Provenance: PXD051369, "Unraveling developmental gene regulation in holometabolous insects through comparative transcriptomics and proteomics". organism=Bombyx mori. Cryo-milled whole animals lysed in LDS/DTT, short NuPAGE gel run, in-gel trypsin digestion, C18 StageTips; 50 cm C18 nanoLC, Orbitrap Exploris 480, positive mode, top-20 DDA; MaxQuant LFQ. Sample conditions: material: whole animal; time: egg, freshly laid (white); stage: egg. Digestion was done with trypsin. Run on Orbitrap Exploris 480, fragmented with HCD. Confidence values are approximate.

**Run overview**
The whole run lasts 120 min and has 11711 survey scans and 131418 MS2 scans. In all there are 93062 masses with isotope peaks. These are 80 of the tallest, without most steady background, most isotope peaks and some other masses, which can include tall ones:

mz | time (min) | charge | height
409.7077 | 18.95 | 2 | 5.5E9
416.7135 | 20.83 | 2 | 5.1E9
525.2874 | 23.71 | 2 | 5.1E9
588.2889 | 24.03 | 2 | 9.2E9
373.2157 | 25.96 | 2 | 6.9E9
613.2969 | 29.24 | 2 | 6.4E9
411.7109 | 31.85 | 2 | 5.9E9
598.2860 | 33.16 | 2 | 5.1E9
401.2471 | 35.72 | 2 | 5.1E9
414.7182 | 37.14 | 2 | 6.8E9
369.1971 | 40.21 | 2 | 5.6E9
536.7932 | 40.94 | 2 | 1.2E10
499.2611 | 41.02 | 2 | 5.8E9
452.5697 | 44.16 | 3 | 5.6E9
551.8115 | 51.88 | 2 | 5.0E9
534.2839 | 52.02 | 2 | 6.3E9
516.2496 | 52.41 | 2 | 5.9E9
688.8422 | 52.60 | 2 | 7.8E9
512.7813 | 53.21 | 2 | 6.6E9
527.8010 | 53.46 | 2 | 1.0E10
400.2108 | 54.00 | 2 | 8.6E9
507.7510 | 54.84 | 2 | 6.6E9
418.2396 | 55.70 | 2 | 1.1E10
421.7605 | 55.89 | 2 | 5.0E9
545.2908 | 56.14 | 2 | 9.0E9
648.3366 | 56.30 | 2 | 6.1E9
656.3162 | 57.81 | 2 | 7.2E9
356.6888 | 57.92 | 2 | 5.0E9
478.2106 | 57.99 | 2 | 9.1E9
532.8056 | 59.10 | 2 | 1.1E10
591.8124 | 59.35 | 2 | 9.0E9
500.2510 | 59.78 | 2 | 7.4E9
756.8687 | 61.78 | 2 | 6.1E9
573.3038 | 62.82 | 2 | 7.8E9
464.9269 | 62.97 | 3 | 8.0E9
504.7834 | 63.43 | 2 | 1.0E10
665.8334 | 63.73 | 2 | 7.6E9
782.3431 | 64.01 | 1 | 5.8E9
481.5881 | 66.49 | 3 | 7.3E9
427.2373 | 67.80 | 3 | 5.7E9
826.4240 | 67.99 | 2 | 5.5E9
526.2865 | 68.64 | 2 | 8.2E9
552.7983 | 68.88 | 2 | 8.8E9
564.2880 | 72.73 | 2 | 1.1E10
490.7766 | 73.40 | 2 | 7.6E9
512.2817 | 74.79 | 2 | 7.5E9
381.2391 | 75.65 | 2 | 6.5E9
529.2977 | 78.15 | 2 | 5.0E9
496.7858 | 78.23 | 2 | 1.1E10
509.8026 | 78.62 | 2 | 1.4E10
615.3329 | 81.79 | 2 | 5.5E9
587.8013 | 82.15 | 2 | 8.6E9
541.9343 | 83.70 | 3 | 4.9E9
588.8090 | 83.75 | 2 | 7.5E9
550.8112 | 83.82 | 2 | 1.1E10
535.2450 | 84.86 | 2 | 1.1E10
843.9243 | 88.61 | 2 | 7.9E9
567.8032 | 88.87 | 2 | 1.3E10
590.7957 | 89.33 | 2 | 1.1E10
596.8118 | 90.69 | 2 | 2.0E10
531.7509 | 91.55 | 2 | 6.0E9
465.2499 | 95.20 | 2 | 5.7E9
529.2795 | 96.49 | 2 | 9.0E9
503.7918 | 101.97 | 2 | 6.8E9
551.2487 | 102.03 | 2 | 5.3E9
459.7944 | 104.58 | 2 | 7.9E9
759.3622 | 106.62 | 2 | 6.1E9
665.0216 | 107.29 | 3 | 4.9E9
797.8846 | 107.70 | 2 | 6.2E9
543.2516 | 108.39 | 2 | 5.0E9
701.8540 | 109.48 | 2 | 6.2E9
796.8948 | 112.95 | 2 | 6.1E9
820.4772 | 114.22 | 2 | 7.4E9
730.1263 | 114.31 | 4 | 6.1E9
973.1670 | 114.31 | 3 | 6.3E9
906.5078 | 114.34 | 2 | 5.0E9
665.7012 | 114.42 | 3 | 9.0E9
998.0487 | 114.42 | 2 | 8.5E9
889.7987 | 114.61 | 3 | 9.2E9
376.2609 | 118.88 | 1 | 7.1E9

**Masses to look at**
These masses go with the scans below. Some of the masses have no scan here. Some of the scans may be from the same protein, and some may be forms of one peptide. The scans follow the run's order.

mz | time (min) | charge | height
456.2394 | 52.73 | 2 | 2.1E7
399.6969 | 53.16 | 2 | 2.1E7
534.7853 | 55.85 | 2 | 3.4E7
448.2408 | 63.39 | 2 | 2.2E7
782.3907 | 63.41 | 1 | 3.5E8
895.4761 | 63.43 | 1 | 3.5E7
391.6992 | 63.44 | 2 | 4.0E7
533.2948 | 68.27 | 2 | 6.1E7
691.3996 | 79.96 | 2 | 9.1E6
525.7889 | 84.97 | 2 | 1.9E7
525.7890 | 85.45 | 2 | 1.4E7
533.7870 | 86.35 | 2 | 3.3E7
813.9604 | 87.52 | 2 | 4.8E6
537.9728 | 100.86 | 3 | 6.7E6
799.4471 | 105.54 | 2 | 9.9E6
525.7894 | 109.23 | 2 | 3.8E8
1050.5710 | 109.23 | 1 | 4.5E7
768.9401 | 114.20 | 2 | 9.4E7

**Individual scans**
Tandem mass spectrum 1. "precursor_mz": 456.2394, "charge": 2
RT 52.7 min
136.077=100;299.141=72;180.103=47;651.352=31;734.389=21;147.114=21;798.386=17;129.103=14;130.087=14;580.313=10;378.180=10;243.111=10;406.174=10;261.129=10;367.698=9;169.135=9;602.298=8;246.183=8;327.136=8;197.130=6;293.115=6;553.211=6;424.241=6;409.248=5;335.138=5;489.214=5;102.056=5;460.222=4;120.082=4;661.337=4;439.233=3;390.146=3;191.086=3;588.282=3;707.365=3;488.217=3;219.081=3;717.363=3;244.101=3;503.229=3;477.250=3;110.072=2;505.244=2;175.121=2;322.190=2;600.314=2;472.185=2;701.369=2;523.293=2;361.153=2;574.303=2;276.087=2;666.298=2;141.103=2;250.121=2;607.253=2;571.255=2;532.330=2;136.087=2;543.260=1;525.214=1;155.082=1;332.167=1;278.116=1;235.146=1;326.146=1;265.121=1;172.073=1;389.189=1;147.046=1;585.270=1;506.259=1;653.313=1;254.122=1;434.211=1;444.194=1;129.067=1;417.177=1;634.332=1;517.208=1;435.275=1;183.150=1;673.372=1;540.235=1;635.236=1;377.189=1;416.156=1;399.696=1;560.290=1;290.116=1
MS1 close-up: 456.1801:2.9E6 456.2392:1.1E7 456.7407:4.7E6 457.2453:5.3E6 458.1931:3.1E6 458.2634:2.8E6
Sequence: IM(+15.99)AGNYVK
Conf.: 0.99
Fragment annotation:
| m/z | ion |
|---|---|
| 147.114 | y1 +K |
| 246.183 | y2 +V |
| 409.248 | y3 +Y |
| 523.293 | y4 +N |
| 580.313 | y5 +G |
| 651.352 | y6 +A |
| 798.386 | y7 +M(+15.99) |
| 399.696 | y7++ |
| 261.129 | b2 +IM(+15.99) |
| 332.167 | b3 +A |
| 389.189 | b4 +G |
| 503.229 | b5 +N |
| 666.298 | b6 +Y |
| 129.103 | y1-H2O |
| 130.087 | y1-NH3 |
| 506.259 | y4-NH3 |
| 734.389 | y7-CH4SO |
| 367.698 | y7-CH4SO++ |
| 197.130 | b2-CH4SO |
| 439.233 | b5-CH4SO |
| 602.298 | b6-CH4SO |
| 701.369 | b7-CH4SO |
| 424.241 | precursor-CH4SO++ |
| 243.111 | internal-AGN |
| 335.138 | internal-GNY |
| 390.146 | internal-M(+15.99)AGN |
| 406.174 | internal-AGNY |
| 136.077 | immonium Y |

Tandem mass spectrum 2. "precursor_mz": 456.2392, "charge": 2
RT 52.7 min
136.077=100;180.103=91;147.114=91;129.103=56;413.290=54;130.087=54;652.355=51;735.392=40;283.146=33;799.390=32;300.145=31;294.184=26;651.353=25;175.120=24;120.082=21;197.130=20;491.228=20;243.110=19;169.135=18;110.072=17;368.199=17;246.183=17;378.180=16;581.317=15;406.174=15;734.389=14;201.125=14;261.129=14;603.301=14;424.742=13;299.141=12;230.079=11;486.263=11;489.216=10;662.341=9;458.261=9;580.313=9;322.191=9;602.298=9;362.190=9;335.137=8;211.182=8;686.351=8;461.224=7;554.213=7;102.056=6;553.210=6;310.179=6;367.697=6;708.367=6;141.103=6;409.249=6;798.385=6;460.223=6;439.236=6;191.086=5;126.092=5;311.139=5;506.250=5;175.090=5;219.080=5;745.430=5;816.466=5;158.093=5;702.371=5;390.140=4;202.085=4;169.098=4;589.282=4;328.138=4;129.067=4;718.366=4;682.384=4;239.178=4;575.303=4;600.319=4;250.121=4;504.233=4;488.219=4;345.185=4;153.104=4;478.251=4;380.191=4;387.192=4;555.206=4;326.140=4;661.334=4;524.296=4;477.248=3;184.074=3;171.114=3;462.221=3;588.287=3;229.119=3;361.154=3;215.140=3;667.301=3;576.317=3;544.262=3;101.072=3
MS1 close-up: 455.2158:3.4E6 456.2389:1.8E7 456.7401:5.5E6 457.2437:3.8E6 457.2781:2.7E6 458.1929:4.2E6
Same precursor as scan 1 and at about the same time. Recurring here: that scan's b2, y1, y2, y3, y5, y6 and y7.
Sequence: IM(+15.99)AGNYVK
Conf.: 0.99
Fragment annotation:
| m/z | ion |
|---|---|
| 147.114 | y1 +K |
| 246.183 | y2 +V |
| 409.249 | y3 +Y |
| 580.313 | y5 +GN |
| 651.353 | y6 +A |
| 798.385 | y7 +M(+15.99) |
| 261.129 | b2 +IM(+15.99) |
| 129.103 | y1-H2O |
| 130.087 | y1-NH3 |
| 734.389 | y7-CH4SO |
| 197.130 | b2-CH4SO |
| 439.236 | b5-CH4SO |
| 602.298 | b6-CH4SO |
| 243.110 | internal-AGN |
| 335.137 | internal-GNY |
| 406.174 | internal-AGNY |
| 136.077 | immonium Y |

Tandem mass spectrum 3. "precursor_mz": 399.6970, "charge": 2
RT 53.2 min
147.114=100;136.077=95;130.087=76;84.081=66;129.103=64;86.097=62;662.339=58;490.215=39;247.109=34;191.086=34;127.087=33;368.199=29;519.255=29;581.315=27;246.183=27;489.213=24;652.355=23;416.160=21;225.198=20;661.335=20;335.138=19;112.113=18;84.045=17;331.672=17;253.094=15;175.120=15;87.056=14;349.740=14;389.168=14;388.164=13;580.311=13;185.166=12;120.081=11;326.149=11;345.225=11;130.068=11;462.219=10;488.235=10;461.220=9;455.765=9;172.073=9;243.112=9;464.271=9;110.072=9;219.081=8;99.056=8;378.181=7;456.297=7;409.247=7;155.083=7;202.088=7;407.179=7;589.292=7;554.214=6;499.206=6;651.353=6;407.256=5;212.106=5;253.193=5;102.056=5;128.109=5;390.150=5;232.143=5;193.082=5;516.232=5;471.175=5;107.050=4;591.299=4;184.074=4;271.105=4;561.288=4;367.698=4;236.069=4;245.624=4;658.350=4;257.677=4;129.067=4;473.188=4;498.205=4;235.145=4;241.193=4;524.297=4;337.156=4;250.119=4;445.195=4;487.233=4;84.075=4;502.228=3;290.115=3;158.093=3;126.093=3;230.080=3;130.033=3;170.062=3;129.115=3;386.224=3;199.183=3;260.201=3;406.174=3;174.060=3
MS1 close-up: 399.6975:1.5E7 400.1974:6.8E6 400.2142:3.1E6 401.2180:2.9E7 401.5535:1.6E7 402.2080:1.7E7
Compared with scan 2, the neutral mass is about 113.08 Da lighter. The peaks in common include scan 2's y1, y2, y3, y5 and y6.
Sequence: M(+15.99)AGNYVK
Conf.: 0.98
Fragment annotation:
| m/z | ion |
|---|---|
| 147.114 | y1 +K |
| 246.183 | y2 +V |
| 409.247 | y3 +Y |
| 580.311 | y5 +GN |
| 651.353 | y6 +A |
| 219.081 | b2 +M(+15.99)A |
| 390.150 | b4 +GN |
| 129.103 | y1-H2O |
| 130.087 | y1-NH3 |
| 155.083 | b2-CH4SO |
| 212.106 | b3-CH4SO |
| 326.149 | b4-CH4SO |
| 489.213 | b5-CH4SO |
| 191.086 | a2 |
| 367.698 | precursor-CH4SO++ |
| 243.112 | internal-AGN |
| 335.138 | internal-GNY |
| 406.174 | internal-AGNY |
| 84.081 | immonium K-NH3 |
| 87.056 | immonium N |
| 136.077 | immonium Y |

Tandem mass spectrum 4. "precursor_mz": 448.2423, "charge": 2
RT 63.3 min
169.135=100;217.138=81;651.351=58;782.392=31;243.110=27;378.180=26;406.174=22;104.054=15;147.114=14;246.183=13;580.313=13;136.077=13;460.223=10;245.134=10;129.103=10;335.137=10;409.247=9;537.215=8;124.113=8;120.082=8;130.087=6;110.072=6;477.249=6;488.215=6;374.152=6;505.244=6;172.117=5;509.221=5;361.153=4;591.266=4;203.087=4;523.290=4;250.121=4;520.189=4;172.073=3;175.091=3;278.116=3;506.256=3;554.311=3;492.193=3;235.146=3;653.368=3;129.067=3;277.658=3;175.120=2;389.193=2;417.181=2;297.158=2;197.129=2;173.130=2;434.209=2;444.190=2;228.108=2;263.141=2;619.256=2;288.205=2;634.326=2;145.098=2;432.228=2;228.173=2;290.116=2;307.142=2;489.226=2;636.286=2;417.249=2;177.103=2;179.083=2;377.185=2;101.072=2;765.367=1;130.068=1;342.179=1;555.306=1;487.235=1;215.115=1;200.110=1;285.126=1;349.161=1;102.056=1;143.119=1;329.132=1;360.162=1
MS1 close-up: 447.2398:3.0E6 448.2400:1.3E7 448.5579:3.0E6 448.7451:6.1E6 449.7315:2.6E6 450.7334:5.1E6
Relative to scan 2, the neutral mass is about 15.99 Da lighter. Shared peaks include scan 2's y1, y2, y3, y5 and y6. Shifted by that mass: scan 2's b2 to 245.134, y7 to 782.392.
Sequence: IMAGNYVK
Conf.: 0.99
Fragment annotation:
| m/z | ion |
|---|---|
| 147.114 | y1 +K |
| 246.183 | y2 +V |
| 409.247 | y3 +Y |
| 523.290 | y4 +N |
| 580.313 | y5 +G |
| 651.351 | y6 +A |
| 782.392 | y7 +M |
| 245.134 | b2 +IM |
| 487.235 | b5 +AGN |
| 129.103 | y1-H2O |
| 130.087 | y1-NH3 |
| 228.173 | y2-H2O |
| 634.326 | y6-NH3 |
| 765.367 | y7-NH3 |
| 217.138 | a2 |
| 101.072 | internal-AG-CO |
| 129.067 | internal-AG |
| 172.073 | internal-GN |
| 175.091 | internal-MA-CO |
| 203.087 | internal-MA |
| 235.146 | internal-YV-CO |
| 243.110 | internal-AGN |
| 250.121 | internal-NY-CO |
| 263.141 | internal-YV |
| 278.116 | internal-NY |
| 335.137 | internal-GNY |
| 374.152 | internal-MAGN |
| 377.185 | internal-NYV |
| 406.174 | internal-AGNY |
| 434.209 | internal-GNYV |
| 104.054 | immonium M |
| 136.077 | immonium Y |

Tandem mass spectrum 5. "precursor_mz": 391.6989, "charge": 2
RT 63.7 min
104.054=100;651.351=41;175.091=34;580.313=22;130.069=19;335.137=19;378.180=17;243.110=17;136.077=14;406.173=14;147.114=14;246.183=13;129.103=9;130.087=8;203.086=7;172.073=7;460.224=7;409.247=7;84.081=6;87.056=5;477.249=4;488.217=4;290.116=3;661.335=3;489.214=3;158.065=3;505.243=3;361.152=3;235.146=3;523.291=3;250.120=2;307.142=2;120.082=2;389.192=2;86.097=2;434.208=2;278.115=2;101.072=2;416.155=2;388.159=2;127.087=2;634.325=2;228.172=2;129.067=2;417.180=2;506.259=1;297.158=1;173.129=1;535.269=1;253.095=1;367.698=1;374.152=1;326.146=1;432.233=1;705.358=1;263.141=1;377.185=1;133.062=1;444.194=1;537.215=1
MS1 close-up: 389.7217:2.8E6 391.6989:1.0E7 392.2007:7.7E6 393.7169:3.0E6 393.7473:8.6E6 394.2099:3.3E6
Compared with scan 3, the neutral mass is about 16.00 Da lighter. Recurring here: that scan's y1, y2, y3, y5 and y6. Shifted by that mass: that scan's b2 to 203.086, b4 to 374.152.
Sequence: MAGNYVK
Conf.: 0.99
Fragment annotation:
| m/z | ion |
|---|---|
| 147.114 | y1 +K |
| 246.183 | y2 +V |
| 409.247 | y3 +Y |
| 523.291 | y4 +N |
| 580.313 | y5 +G |
| 651.351 | y6 +A |
| 203.086 | b2 +MA |
| 374.152 | b4 +GN |
| 537.215 | b5 +Y |
| 129.103 | y1-H2O |
| 130.087 | y1-NH3 |
| 228.172 | y2-H2O |
| 634.325 | y6-NH3 |
| 175.091 | a2 |
| 101.072 | internal-AG-CO |
| 129.067 | internal-AG |
| 172.073 | internal-GN |
| 235.146 | internal-YV-CO |
| 243.110 | internal-AGN |
| 250.120 | internal-NY-CO |
| 263.141 | internal-YV |
| 278.115 | internal-NY |
| 335.137 | internal-GNY |
| 377.185 | internal-NYV |
| 406.173 | internal-AGNY |
| 434.208 | internal-GNYV |
| 84.081 | immonium K-NH3 |
| 87.056 | immonium N |
| 104.054 | immonium M |
| 136.077 | immonium Y |

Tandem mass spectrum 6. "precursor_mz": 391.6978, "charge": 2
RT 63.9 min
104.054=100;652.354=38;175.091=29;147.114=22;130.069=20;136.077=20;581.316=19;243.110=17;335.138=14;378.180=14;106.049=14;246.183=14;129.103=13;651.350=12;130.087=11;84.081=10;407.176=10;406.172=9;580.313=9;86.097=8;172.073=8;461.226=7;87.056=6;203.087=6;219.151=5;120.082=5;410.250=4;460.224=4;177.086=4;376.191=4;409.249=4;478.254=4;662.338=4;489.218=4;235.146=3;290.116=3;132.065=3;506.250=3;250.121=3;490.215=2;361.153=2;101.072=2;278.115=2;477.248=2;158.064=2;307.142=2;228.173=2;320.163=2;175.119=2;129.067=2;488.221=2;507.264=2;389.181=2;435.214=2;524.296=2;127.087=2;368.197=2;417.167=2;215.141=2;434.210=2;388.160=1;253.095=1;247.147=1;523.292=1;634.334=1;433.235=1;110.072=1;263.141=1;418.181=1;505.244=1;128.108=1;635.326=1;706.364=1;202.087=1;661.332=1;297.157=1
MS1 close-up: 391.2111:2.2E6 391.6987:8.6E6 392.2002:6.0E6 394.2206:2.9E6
The same precursor as scan 5 and at about the same time. Shared peaks include scan 5's b2, y1, y2, y3, y4, y5 and y6.
Sequence: MAGNYVK
Conf.: 0.99
Fragment annotation:
| m/z | ion |
|---|---|
| 147.114 | y1 +K |
| 246.183 | y2 +V |
| 409.249 | y3 +Y |
| 523.292 | y4 +N |
| 580.313 | y5 +G |
| 651.350 | y6 +A |
| 203.087 | b2 +MA |
| 129.103 | y1-H2O |
| 130.087 | y1-NH3 |
| 228.173 | y2-H2O |
| 175.091 | a2 |
| 101.072 | internal-AG-CO |
| 129.067 | internal-AG |
| 172.073 | internal-GN |
| 235.146 | internal-YV-CO |
| 243.110 | internal-AGN |
| 250.121 | internal-NY-CO |
| 263.141 | internal-YV |
| 278.115 | internal-NY |
| 335.138 | internal-GNY |
| 406.172 | internal-AGNY |
| 434.210 | internal-GNYV |
| 84.081 | immonium K-NH3 |
| 87.056 | immonium N |
| 104.054 | immonium M |
| 136.077 | immonium Y |

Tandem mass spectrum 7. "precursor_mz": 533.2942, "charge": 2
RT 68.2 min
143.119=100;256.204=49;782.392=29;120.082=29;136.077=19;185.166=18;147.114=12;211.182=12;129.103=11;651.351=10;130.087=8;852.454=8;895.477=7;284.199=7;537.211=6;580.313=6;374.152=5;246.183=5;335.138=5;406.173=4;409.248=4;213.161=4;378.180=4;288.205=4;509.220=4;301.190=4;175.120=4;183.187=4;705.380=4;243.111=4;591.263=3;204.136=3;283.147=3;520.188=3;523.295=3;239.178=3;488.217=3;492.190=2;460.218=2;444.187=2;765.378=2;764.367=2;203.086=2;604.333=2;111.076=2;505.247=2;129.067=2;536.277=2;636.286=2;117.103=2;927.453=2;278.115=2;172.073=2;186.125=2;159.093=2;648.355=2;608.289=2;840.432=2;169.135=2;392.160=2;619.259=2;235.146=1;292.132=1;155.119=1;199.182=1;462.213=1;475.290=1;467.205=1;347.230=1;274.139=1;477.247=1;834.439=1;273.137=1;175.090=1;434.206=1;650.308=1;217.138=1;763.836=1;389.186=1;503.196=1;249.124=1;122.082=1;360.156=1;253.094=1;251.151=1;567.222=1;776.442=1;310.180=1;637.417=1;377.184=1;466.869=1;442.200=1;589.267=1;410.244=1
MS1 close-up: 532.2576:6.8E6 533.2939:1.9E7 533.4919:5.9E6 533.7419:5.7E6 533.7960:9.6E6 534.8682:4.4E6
Against scan 4, this peptide measures about 170.10 Da heavier. Shared peaks include scan 4's y1, y2, y3, y4, y5, y6 and y7.
Sequence: (+57.02)-LIMAGNYVK
Conf.: 0.90
Fragment annotation:
| m/z | ion |
|---|---|
| 147.114 | y1 +K |
| 246.183 | y2 +V |
| 409.248 | y3 +Y |
| 523.295 | y4 +N |
| 580.313 | y5 +G |
| 651.351 | y6 +A |
| 782.392 | y7 +M |
| 895.477 | y8 +I |
| 284.199 | b2 +(+57.02)-LI |
| 129.103 | y1-H2O |
| 130.087 | y1-NH3 |
| 143.119 | a1 |
| 256.204 | a2 |
| 129.067 | internal-AG |
| 172.073 | internal-GN |
| 175.090 | internal-MA-CO |
| 203.086 | internal-MA |
| 243.111 | internal-AGN |
| 278.115 | internal-NY |
| 335.138 | internal-GNY |
| 374.152 | internal-MAGN |
| 377.184 | internal-NYV |
| 406.173 | internal-AGNY |
| 434.206 | internal-GNYV |
| 136.077 | immonium Y |

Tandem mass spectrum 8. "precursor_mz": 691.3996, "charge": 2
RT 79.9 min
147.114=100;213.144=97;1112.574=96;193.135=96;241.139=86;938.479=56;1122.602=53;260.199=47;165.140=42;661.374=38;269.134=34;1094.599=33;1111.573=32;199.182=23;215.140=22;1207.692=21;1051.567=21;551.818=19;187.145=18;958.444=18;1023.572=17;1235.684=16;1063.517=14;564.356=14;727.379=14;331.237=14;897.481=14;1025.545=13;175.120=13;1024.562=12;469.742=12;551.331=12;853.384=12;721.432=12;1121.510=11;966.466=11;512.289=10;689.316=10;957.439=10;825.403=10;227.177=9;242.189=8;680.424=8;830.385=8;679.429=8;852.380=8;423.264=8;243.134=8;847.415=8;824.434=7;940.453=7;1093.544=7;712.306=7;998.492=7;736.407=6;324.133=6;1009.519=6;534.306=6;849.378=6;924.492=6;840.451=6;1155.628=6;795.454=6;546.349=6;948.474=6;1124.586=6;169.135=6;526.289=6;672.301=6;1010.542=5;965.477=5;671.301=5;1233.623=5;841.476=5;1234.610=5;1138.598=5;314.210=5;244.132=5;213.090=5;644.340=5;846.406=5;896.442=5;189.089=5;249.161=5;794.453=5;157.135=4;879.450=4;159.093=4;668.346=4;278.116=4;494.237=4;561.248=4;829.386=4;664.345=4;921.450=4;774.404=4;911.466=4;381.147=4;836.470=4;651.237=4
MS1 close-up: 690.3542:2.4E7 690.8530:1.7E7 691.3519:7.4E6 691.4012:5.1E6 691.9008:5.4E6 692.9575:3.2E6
Sequence: LIYRN(+0.98)YNLALK
Conf.: 0.50
Close rivals: IIYRN(+0.98)YNLALK, probability 0.50
Fragment annotation, taking the likeliest candidate:
| m/z | ion |
|---|---|
| 147.114 | y1 +K |
| 260.199 | y2 +L |
| 331.237 | y3 +A |
| 721.432 | y6 +YNL |
| 836.470 | y7 +N(+0.98) |
| 1155.628 | y9 +YR |
| 227.177 | b2 +LI |
| 546.349 | b4 +YR |
| 661.374 | b5 +N(+0.98) |
| 824.434 | b6 +Y |
| 938.479 | b7 +N |
| 469.742 | b7++ |
| 1051.567 | b8 +L |
| 526.289 | b8++ |
| 1122.602 | b9 +A |
| 1235.684 | b10 +L |
| 242.189 | y2-H2O |
| 314.210 | y3-NH3 |
| 1138.598 | y9-NH3 |
| 644.340 | b5-NH3 |
| 921.450 | b7-NH3 |
| 199.182 | a2 |
| 1023.572 | a8 |
| 1207.692 | a10 |

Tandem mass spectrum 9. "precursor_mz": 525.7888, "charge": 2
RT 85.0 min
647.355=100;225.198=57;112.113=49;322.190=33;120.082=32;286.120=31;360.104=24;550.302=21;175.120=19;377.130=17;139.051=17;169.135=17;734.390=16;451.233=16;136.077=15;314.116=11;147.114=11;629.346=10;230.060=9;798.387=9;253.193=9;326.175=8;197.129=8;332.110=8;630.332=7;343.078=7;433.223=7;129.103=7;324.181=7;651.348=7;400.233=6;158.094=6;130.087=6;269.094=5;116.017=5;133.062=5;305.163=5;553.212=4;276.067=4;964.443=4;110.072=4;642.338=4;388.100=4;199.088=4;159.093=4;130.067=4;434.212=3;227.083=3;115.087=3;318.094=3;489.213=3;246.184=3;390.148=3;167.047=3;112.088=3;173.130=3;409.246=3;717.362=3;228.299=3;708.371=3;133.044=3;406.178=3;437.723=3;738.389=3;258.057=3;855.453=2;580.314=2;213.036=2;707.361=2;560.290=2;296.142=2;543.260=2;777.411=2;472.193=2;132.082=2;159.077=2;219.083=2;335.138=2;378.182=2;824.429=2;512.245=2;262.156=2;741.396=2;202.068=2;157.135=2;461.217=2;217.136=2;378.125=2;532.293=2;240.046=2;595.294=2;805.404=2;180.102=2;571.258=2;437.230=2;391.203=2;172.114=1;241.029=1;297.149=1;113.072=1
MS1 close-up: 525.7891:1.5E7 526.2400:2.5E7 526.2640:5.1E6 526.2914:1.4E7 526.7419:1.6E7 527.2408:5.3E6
Relative to scan 7, the neutral mass is about 15.01 Da lighter. Shared peaks include that scan's y1, y2, y3, y5 and y6.
Sequence: (+26.02)-LIM(+15.99)AGNYVK
Conf.: 0.55
Fragment annotation:
| m/z | ion |
|---|---|
| 147.114 | y1 +K |
| 246.184 | y2 +V |
| 409.246 | y3 +Y |
| 580.314 | y5 +GN |
| 651.348 | y6 +A |
| 326.175 | y6++ |
| 798.387 | y7 +M(+15.99) |
| 253.193 | b2 +(+26.02)-LI |
| 400.233 | b3 +M(+15.99) |
| 642.338 | b6 +AGN |
| 805.404 | b7 +Y |
| 129.103 | y1-H2O |
| 130.087 | y1-NH3 |
| 734.390 | y7-CH4SO |
| 741.396 | b7-CH4SO |
| 112.113 | a1 |
| 225.198 | a2 |
| 335.138 | internal-GNY |
| 390.148 | internal-M(+15.99)AGN |
| 406.178 | internal-AGNY |
| 136.077 | immonium Y |

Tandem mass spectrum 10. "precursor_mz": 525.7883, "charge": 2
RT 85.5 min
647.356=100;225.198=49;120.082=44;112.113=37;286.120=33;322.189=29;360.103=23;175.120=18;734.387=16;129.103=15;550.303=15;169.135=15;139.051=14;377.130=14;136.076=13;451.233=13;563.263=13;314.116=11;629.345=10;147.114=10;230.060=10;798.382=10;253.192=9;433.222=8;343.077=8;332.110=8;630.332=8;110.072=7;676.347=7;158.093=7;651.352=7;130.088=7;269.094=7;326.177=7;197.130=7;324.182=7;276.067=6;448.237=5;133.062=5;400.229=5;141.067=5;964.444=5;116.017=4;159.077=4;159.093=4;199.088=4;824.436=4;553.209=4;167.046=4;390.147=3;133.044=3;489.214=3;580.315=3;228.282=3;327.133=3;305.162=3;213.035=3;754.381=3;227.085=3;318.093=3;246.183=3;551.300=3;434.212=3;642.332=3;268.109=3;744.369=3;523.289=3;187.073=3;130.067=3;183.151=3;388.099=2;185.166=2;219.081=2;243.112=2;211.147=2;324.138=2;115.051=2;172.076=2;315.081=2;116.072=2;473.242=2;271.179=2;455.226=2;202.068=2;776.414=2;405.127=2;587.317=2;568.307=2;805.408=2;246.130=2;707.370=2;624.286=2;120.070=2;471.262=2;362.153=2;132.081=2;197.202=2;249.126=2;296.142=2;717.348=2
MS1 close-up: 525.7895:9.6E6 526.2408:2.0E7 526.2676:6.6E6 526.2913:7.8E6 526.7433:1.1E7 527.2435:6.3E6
Against scan 7, this peptide measures about 15.01 Da lighter. The peaks in common include that scan's y1, y2, y4, y5 and y6.
Sequence: (+26.02)-LIM(+15.99)AGNYVK
Conf.: 0.75
Fragment annotation:
| m/z | ion |
|---|---|
| 147.114 | y1 +K |
| 246.183 | y2 +V |
| 523.289 | y4 +NY |
| 580.315 | y5 +G |
| 651.352 | y6 +A |
| 326.177 | y6++ |
| 798.382 | y7 +M(+15.99) |
| 253.192 | b2 +(+26.02)-LI |
| 400.229 | b3 +M(+15.99) |
| 471.262 | b4 +A |
| 642.332 | b6 +GN |
| 805.408 | b7 +Y |
| 129.103 | y1-H2O |
| 130.088 | y1-NH3 |
| 734.387 | y7-CH4SO |
| 112.113 | a1 |
| 225.198 | a2 |
| 243.112 | internal-AGN |
| 390.147 | internal-M(+15.99)AGN |
| 136.076 | immonium Y |

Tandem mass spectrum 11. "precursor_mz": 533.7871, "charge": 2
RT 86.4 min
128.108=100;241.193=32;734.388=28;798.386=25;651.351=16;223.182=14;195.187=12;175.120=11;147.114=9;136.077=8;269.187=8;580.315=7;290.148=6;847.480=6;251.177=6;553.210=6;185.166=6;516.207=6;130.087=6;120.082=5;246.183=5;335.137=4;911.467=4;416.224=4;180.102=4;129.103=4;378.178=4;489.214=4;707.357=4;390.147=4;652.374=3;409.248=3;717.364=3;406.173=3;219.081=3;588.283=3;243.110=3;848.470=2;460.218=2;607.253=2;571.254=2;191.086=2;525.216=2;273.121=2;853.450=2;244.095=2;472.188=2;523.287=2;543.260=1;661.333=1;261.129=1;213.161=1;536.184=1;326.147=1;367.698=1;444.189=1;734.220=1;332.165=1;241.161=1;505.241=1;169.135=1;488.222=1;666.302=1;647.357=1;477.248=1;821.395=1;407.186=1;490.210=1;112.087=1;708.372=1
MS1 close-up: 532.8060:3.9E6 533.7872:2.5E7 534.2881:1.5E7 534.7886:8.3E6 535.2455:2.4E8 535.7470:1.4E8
Against scan 7, the neutral mass is about 0.99 Da heavier. Recurring here: that scan's y1, y2, y3, y4, y5 and y6.
Sequence: (+42.01)-LIM(+15.99)AGNYVK
Conf.: 0.85
Fragment annotation:
| m/z | ion |
|---|---|
| 147.114 | y1 +K |
| 246.183 | y2 +V |
| 409.248 | y3 +Y |
| 523.287 | y4 +N |
| 580.315 | y5 +G |
| 651.351 | y6 +A |
| 798.386 | y7 +M(+15.99) |
| 911.467 | y8 +I |
| 269.187 | b2 +(+42.01)-LI |
| 416.224 | b3 +M(+15.99) |
| 821.395 | b7 |
| 129.103 | y1-H2O |
| 130.087 | y1-NH3 |
| 734.388 | y7-CH4SO |
| 251.177 | b2-H2O |
| 128.108 | a1 |
| 241.193 | a2 |
| 191.086 | internal-M(+15.99)A-CO |
| 219.081 | internal-M(+15.99)A |
| 243.110 | internal-AGN |
| 261.129 | internal-IM(+15.99) |
| 332.165 | internal-IM(+15.99)A |
| 335.137 | internal-GNY |
| 390.147 | internal-M(+15.99)AGN |
| 406.173 | internal-AGNY |
| 136.077 | immonium Y |

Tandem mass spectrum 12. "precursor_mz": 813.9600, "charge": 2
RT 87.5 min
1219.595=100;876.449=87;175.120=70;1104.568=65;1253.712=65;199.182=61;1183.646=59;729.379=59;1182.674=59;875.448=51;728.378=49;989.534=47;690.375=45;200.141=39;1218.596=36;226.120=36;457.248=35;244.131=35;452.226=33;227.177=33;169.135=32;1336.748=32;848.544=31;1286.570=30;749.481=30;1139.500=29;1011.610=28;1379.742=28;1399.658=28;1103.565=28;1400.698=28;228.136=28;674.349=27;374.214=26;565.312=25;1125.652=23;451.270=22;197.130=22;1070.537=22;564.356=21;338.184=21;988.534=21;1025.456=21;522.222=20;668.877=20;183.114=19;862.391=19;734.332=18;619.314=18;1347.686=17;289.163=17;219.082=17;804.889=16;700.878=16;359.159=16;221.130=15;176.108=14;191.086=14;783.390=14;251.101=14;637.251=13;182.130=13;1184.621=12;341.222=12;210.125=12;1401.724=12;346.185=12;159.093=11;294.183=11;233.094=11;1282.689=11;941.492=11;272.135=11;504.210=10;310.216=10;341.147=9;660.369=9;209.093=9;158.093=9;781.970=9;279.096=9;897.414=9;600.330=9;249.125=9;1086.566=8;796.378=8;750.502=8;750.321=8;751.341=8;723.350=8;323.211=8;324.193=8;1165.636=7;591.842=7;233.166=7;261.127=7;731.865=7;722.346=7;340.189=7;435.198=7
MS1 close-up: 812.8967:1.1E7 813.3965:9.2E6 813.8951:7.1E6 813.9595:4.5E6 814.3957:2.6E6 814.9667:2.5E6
Sequence: LIM(+15.99)AGNYVK(+57.02)IIYR
Conf.: 0.45
Close rivals: LIM(+15.99)AGNYVK(+57.02)LIYR, probability 0.45
Fragment annotation, taking the likeliest candidate:
| m/z | ion |
|---|---|
| 175.120 | y1 +R |
| 338.184 | y2 +Y |
| 451.270 | y3 +I |
| 564.356 | y4 +I |
| 749.481 | y5 +K(+57.02) |
| 848.544 | y6 +V |
| 1011.610 | y7 +Y |
| 1125.652 | y8 +N |
| 1182.674 | y9 +G |
| 591.842 | y9++ |
| 1253.712 | y10 +A |
| 700.878 | y11++ +M(+15.99) |
| 227.177 | b2 +LI |
| 374.214 | b3 +M(+15.99) |
| 158.093 | y1-NH3 |
| 1336.748 | y11-CH4SO |
| 668.877 | y11-CH4SO++ |
| 310.216 | b3-CH4SO |
| 199.182 | a2 |

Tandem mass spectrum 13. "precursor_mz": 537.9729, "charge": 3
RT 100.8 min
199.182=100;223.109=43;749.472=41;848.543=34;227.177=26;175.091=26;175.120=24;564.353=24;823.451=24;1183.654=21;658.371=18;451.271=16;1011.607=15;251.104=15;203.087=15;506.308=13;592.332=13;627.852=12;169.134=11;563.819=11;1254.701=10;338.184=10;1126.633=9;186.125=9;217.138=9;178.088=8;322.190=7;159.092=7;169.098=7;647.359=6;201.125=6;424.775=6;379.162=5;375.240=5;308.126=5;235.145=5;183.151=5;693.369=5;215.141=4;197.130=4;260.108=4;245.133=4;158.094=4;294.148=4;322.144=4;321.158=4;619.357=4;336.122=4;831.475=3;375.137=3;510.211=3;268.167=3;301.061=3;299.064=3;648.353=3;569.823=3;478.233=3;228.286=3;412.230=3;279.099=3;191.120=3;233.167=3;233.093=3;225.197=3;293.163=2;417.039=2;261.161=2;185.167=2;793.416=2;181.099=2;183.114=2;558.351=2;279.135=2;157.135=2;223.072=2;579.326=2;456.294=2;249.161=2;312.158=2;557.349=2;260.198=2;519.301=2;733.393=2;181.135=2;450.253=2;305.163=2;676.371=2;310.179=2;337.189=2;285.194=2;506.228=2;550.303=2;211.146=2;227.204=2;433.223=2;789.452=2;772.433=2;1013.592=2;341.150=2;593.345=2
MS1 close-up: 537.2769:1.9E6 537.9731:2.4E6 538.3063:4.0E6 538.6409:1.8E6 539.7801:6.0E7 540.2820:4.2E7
Sequence: LIMAGNYVK(+58.01)IIYR
Conf.: 0.35
Close rivals: LIMAGNYVK(+58.01)LIYR, probability 0.35
Fragment annotation, taking the likeliest candidate:
| m/z | ion |
|---|---|
| 175.120 | y1 +R |
| 338.184 | y2 +Y |
| 451.271 | y3 +I |
| 564.353 | y4 +I |
| 1126.633 | y8 |
| 563.819 | y8++ |
| 1183.654 | y9 +G |
| 592.332 | y9++ |
| 1254.701 | y10 +A |
| 627.852 | y10++ |
| 693.369 | y11++ +M |
| 227.177 | b2 +LI |
| 158.094 | y1-NH3 |
| 321.158 | y2-NH3 |
| 199.182 | a2 |
| 260.108 | internal-MAG |

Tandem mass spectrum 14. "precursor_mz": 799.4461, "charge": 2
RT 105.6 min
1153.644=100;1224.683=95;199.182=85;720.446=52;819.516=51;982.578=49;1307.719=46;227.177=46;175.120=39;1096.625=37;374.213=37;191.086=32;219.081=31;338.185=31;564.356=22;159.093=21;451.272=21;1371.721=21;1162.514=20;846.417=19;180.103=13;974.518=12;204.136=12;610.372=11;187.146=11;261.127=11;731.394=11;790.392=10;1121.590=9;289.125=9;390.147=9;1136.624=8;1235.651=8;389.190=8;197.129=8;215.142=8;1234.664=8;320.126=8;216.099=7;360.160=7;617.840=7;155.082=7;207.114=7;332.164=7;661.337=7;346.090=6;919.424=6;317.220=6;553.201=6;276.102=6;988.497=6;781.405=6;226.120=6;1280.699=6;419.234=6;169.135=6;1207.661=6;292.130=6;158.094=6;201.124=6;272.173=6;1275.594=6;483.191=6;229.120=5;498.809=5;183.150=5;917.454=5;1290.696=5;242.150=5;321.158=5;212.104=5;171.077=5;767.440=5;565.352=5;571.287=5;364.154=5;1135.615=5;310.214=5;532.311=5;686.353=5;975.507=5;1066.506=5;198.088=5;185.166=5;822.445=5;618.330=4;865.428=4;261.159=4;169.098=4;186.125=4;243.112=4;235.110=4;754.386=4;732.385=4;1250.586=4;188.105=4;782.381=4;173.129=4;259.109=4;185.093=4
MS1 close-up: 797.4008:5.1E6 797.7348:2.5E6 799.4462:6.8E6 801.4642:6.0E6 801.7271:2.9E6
Sequence: LIM(+15.99)AGNYVK(+27.99)IIYR
Conf.: 0.45
Close rivals: LIM(+15.99)AGNYVK(+27.99)LIYR, probability 0.45
Fragment annotation, taking the likeliest candidate:
| m/z | ion |
|---|---|
| 175.120 | y1 +R |
| 338.185 | y2 +Y |
| 451.272 | y3 +I |
| 564.356 | y4 +I |
| 720.446 | y5 +K(+27.99) |
| 819.516 | y6 +V |
| 982.578 | y7 +Y |
| 1096.625 | y8 +N |
| 1153.644 | y9 +G |
| 1224.683 | y10 +A |
| 1371.721 | y11 +M(+15.99) |
| 227.177 | b2 +LI |
| 374.213 | b3 +M(+15.99) |
| 158.094 | y1-NH3 |
| 321.158 | y2-NH3 |
| 1136.624 | y9-NH3 |
| 1207.661 | y10-NH3 |
| 1307.719 | y11-CH4SO |
| 310.214 | b3-CH4SO |
| 199.182 | a2 |
| 191.086 | internal-M(+15.99)A-CO |
| 219.081 | internal-M(+15.99)A |
| 243.112 | internal-AGN |
| 261.127 | internal-IM(+15.99) |
| 276.102 | internal-M(+15.99)AG |
| 332.164 | internal-IM(+15.99)A |
| 389.190 | internal-IM(+15.99)AG |
| 390.147 | internal-M(+15.99)AGN |
| 419.234 | internal-YVK(+27.99) |

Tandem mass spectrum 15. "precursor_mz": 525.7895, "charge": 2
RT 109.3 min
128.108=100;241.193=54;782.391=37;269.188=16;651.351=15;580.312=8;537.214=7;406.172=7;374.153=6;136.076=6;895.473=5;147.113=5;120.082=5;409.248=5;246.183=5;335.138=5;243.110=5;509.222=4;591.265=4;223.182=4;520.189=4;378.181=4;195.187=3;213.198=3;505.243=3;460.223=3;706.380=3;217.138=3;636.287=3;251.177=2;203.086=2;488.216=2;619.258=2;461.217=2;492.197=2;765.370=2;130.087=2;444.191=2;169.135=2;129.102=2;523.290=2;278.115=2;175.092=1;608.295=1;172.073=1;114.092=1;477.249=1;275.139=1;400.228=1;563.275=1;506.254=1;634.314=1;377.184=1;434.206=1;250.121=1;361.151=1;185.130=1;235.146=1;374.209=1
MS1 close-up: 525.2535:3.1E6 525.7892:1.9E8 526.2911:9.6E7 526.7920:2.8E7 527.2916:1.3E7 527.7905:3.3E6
Compared with scan 7, this peptide measures about 15.01 Da lighter. The peaks in common include scan 7's y1, y2, y3, y4, y5, y6, y7 and y8. Moved by the same mass: scan 7's b2 to 269.188.
Sequence: (+42.01)-LIMAGNYVK
Conf.: 0.85
Fragment annotation:
| m/z | ion |
|---|---|
| 147.113 | y1 +K |
| 246.183 | y2 +V |
| 409.248 | y3 +Y |
| 523.290 | y4 +N |
| 580.312 | y5 +G |
| 651.351 | y6 +A |
| 782.391 | y7 +M |
| 895.473 | y8 +I |
| 269.188 | b2 +(+42.01)-LI |
| 400.228 | b3 +M |
| 129.102 | y1-H2O |
| 130.087 | y1-NH3 |
| 765.370 | y7-NH3 |
| 251.177 | b2-H2O |
| 128.108 | a1 |
| 241.193 | a2 |
| 172.073 | internal-GN |
| 175.092 | internal-MA-CO |
| 203.086 | internal-MA |
| 243.110 | internal-AGN |
| 250.121 | internal-NY-CO |
| 278.115 | internal-NY |
| 335.138 | internal-GNY |
| 374.153 | internal-MAGN |
| 377.184 | internal-NYV |
| 406.172 | internal-AGNY |
| 434.206 | internal-GNYV |
| 136.076 | immonium Y |

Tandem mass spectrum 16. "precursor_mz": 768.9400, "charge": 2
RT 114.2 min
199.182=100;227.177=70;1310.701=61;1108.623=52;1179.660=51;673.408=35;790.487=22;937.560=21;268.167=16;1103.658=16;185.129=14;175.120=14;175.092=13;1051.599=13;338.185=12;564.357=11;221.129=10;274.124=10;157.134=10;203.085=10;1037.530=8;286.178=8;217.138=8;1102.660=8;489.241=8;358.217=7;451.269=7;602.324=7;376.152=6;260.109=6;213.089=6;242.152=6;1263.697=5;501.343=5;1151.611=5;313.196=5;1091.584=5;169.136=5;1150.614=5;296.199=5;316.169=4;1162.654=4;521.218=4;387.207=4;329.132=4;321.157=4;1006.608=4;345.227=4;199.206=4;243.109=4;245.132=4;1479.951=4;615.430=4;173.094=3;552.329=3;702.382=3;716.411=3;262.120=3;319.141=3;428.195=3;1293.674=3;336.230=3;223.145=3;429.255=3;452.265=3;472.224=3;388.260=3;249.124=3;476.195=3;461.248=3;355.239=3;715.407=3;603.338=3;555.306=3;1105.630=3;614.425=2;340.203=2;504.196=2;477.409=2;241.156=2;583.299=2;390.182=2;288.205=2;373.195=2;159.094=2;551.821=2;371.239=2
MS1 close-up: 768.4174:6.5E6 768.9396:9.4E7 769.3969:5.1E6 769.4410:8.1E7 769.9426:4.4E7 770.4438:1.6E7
Sequence: no peptide assigned

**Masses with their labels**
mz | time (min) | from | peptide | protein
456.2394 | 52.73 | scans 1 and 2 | IM(+15.99)AGNYVK | Low molecular mass lipoprotein PBMHP-12 (P09335)
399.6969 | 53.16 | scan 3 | M(+15.99)AGNYVK | Low molecular mass lipoprotein PBMHP-12 (P09335)
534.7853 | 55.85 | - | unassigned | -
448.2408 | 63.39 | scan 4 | IMAGNYVK | Low molecular mass lipoprotein PBMHP-12 (P09335)
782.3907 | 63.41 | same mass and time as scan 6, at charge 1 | MAGNYVK | Low molecular mass lipoprotein PBMHP-12 (P09335)
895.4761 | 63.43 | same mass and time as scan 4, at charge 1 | IMAGNYVK | Low molecular mass lipoprotein PBMHP-12 (P09335)
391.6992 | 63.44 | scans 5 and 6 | MAGNYVK | Low molecular mass lipoprotein PBMHP-12 (P09335)
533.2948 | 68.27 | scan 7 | (+57.02)-LIMAGNYVK | Low molecular mass lipoprotein PBMHP-12 (P09335)
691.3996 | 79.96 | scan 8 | LIYRN(+0.98)YNLALK (I or L uncertain) | Low molecular mass lipoprotein PBMHP-12 (P09335) (or a close relative)
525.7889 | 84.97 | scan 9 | (+26.02)-LIM(+15.99)AGNYVK (uncertain) | Low molecular mass lipoprotein PBMHP-12 (P09335), if the peptide is right
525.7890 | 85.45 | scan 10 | (+26.02)-LIM(+15.99)AGNYVK (uncertain) | Low molecular mass lipoprotein PBMHP-12 (P09335), if the peptide is right
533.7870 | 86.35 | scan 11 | (+42.01)-LIM(+15.99)AGNYVK | Low molecular mass lipoprotein PBMHP-12 (P09335)
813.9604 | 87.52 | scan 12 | LIM(+15.99)AGNYVK(+57.02)IIYR (I or L uncertain) | Low molecular mass lipoprotein PBMHP-12 (P09335)
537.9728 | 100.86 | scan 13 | LIMAGNYVK(+58.01)IIYR (only a guess) | Low molecular mass lipoprotein PBMHP-12 (P09335), if the peptide is right
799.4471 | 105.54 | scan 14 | LIM(+15.99)AGNYVK(+27.99)IIYR (I or L uncertain) | Low molecular mass lipoprotein PBMHP-12 (P09335)
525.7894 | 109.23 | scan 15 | (+42.01)-LIMAGNYVK | Low molecular mass lipoprotein PBMHP-12 (P09335)
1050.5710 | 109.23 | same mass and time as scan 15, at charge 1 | (+42.01)-LIMAGNYVK | Low molecular mass lipoprotein PBMHP-12 (P09335)
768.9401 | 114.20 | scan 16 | unassigned | -

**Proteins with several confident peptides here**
- Scans 1, 2, 3, 4, 5, 6, 7, 8, 11, 12, 14 and 15: 5 peptides of Low molecular mass lipoprotein PBMHP-12 (P09335). These scans cover residues 106-125 of its 264 residues. 1 of the peptides could also come from a close relative. Scans 9, 10 and 13 may belong here too.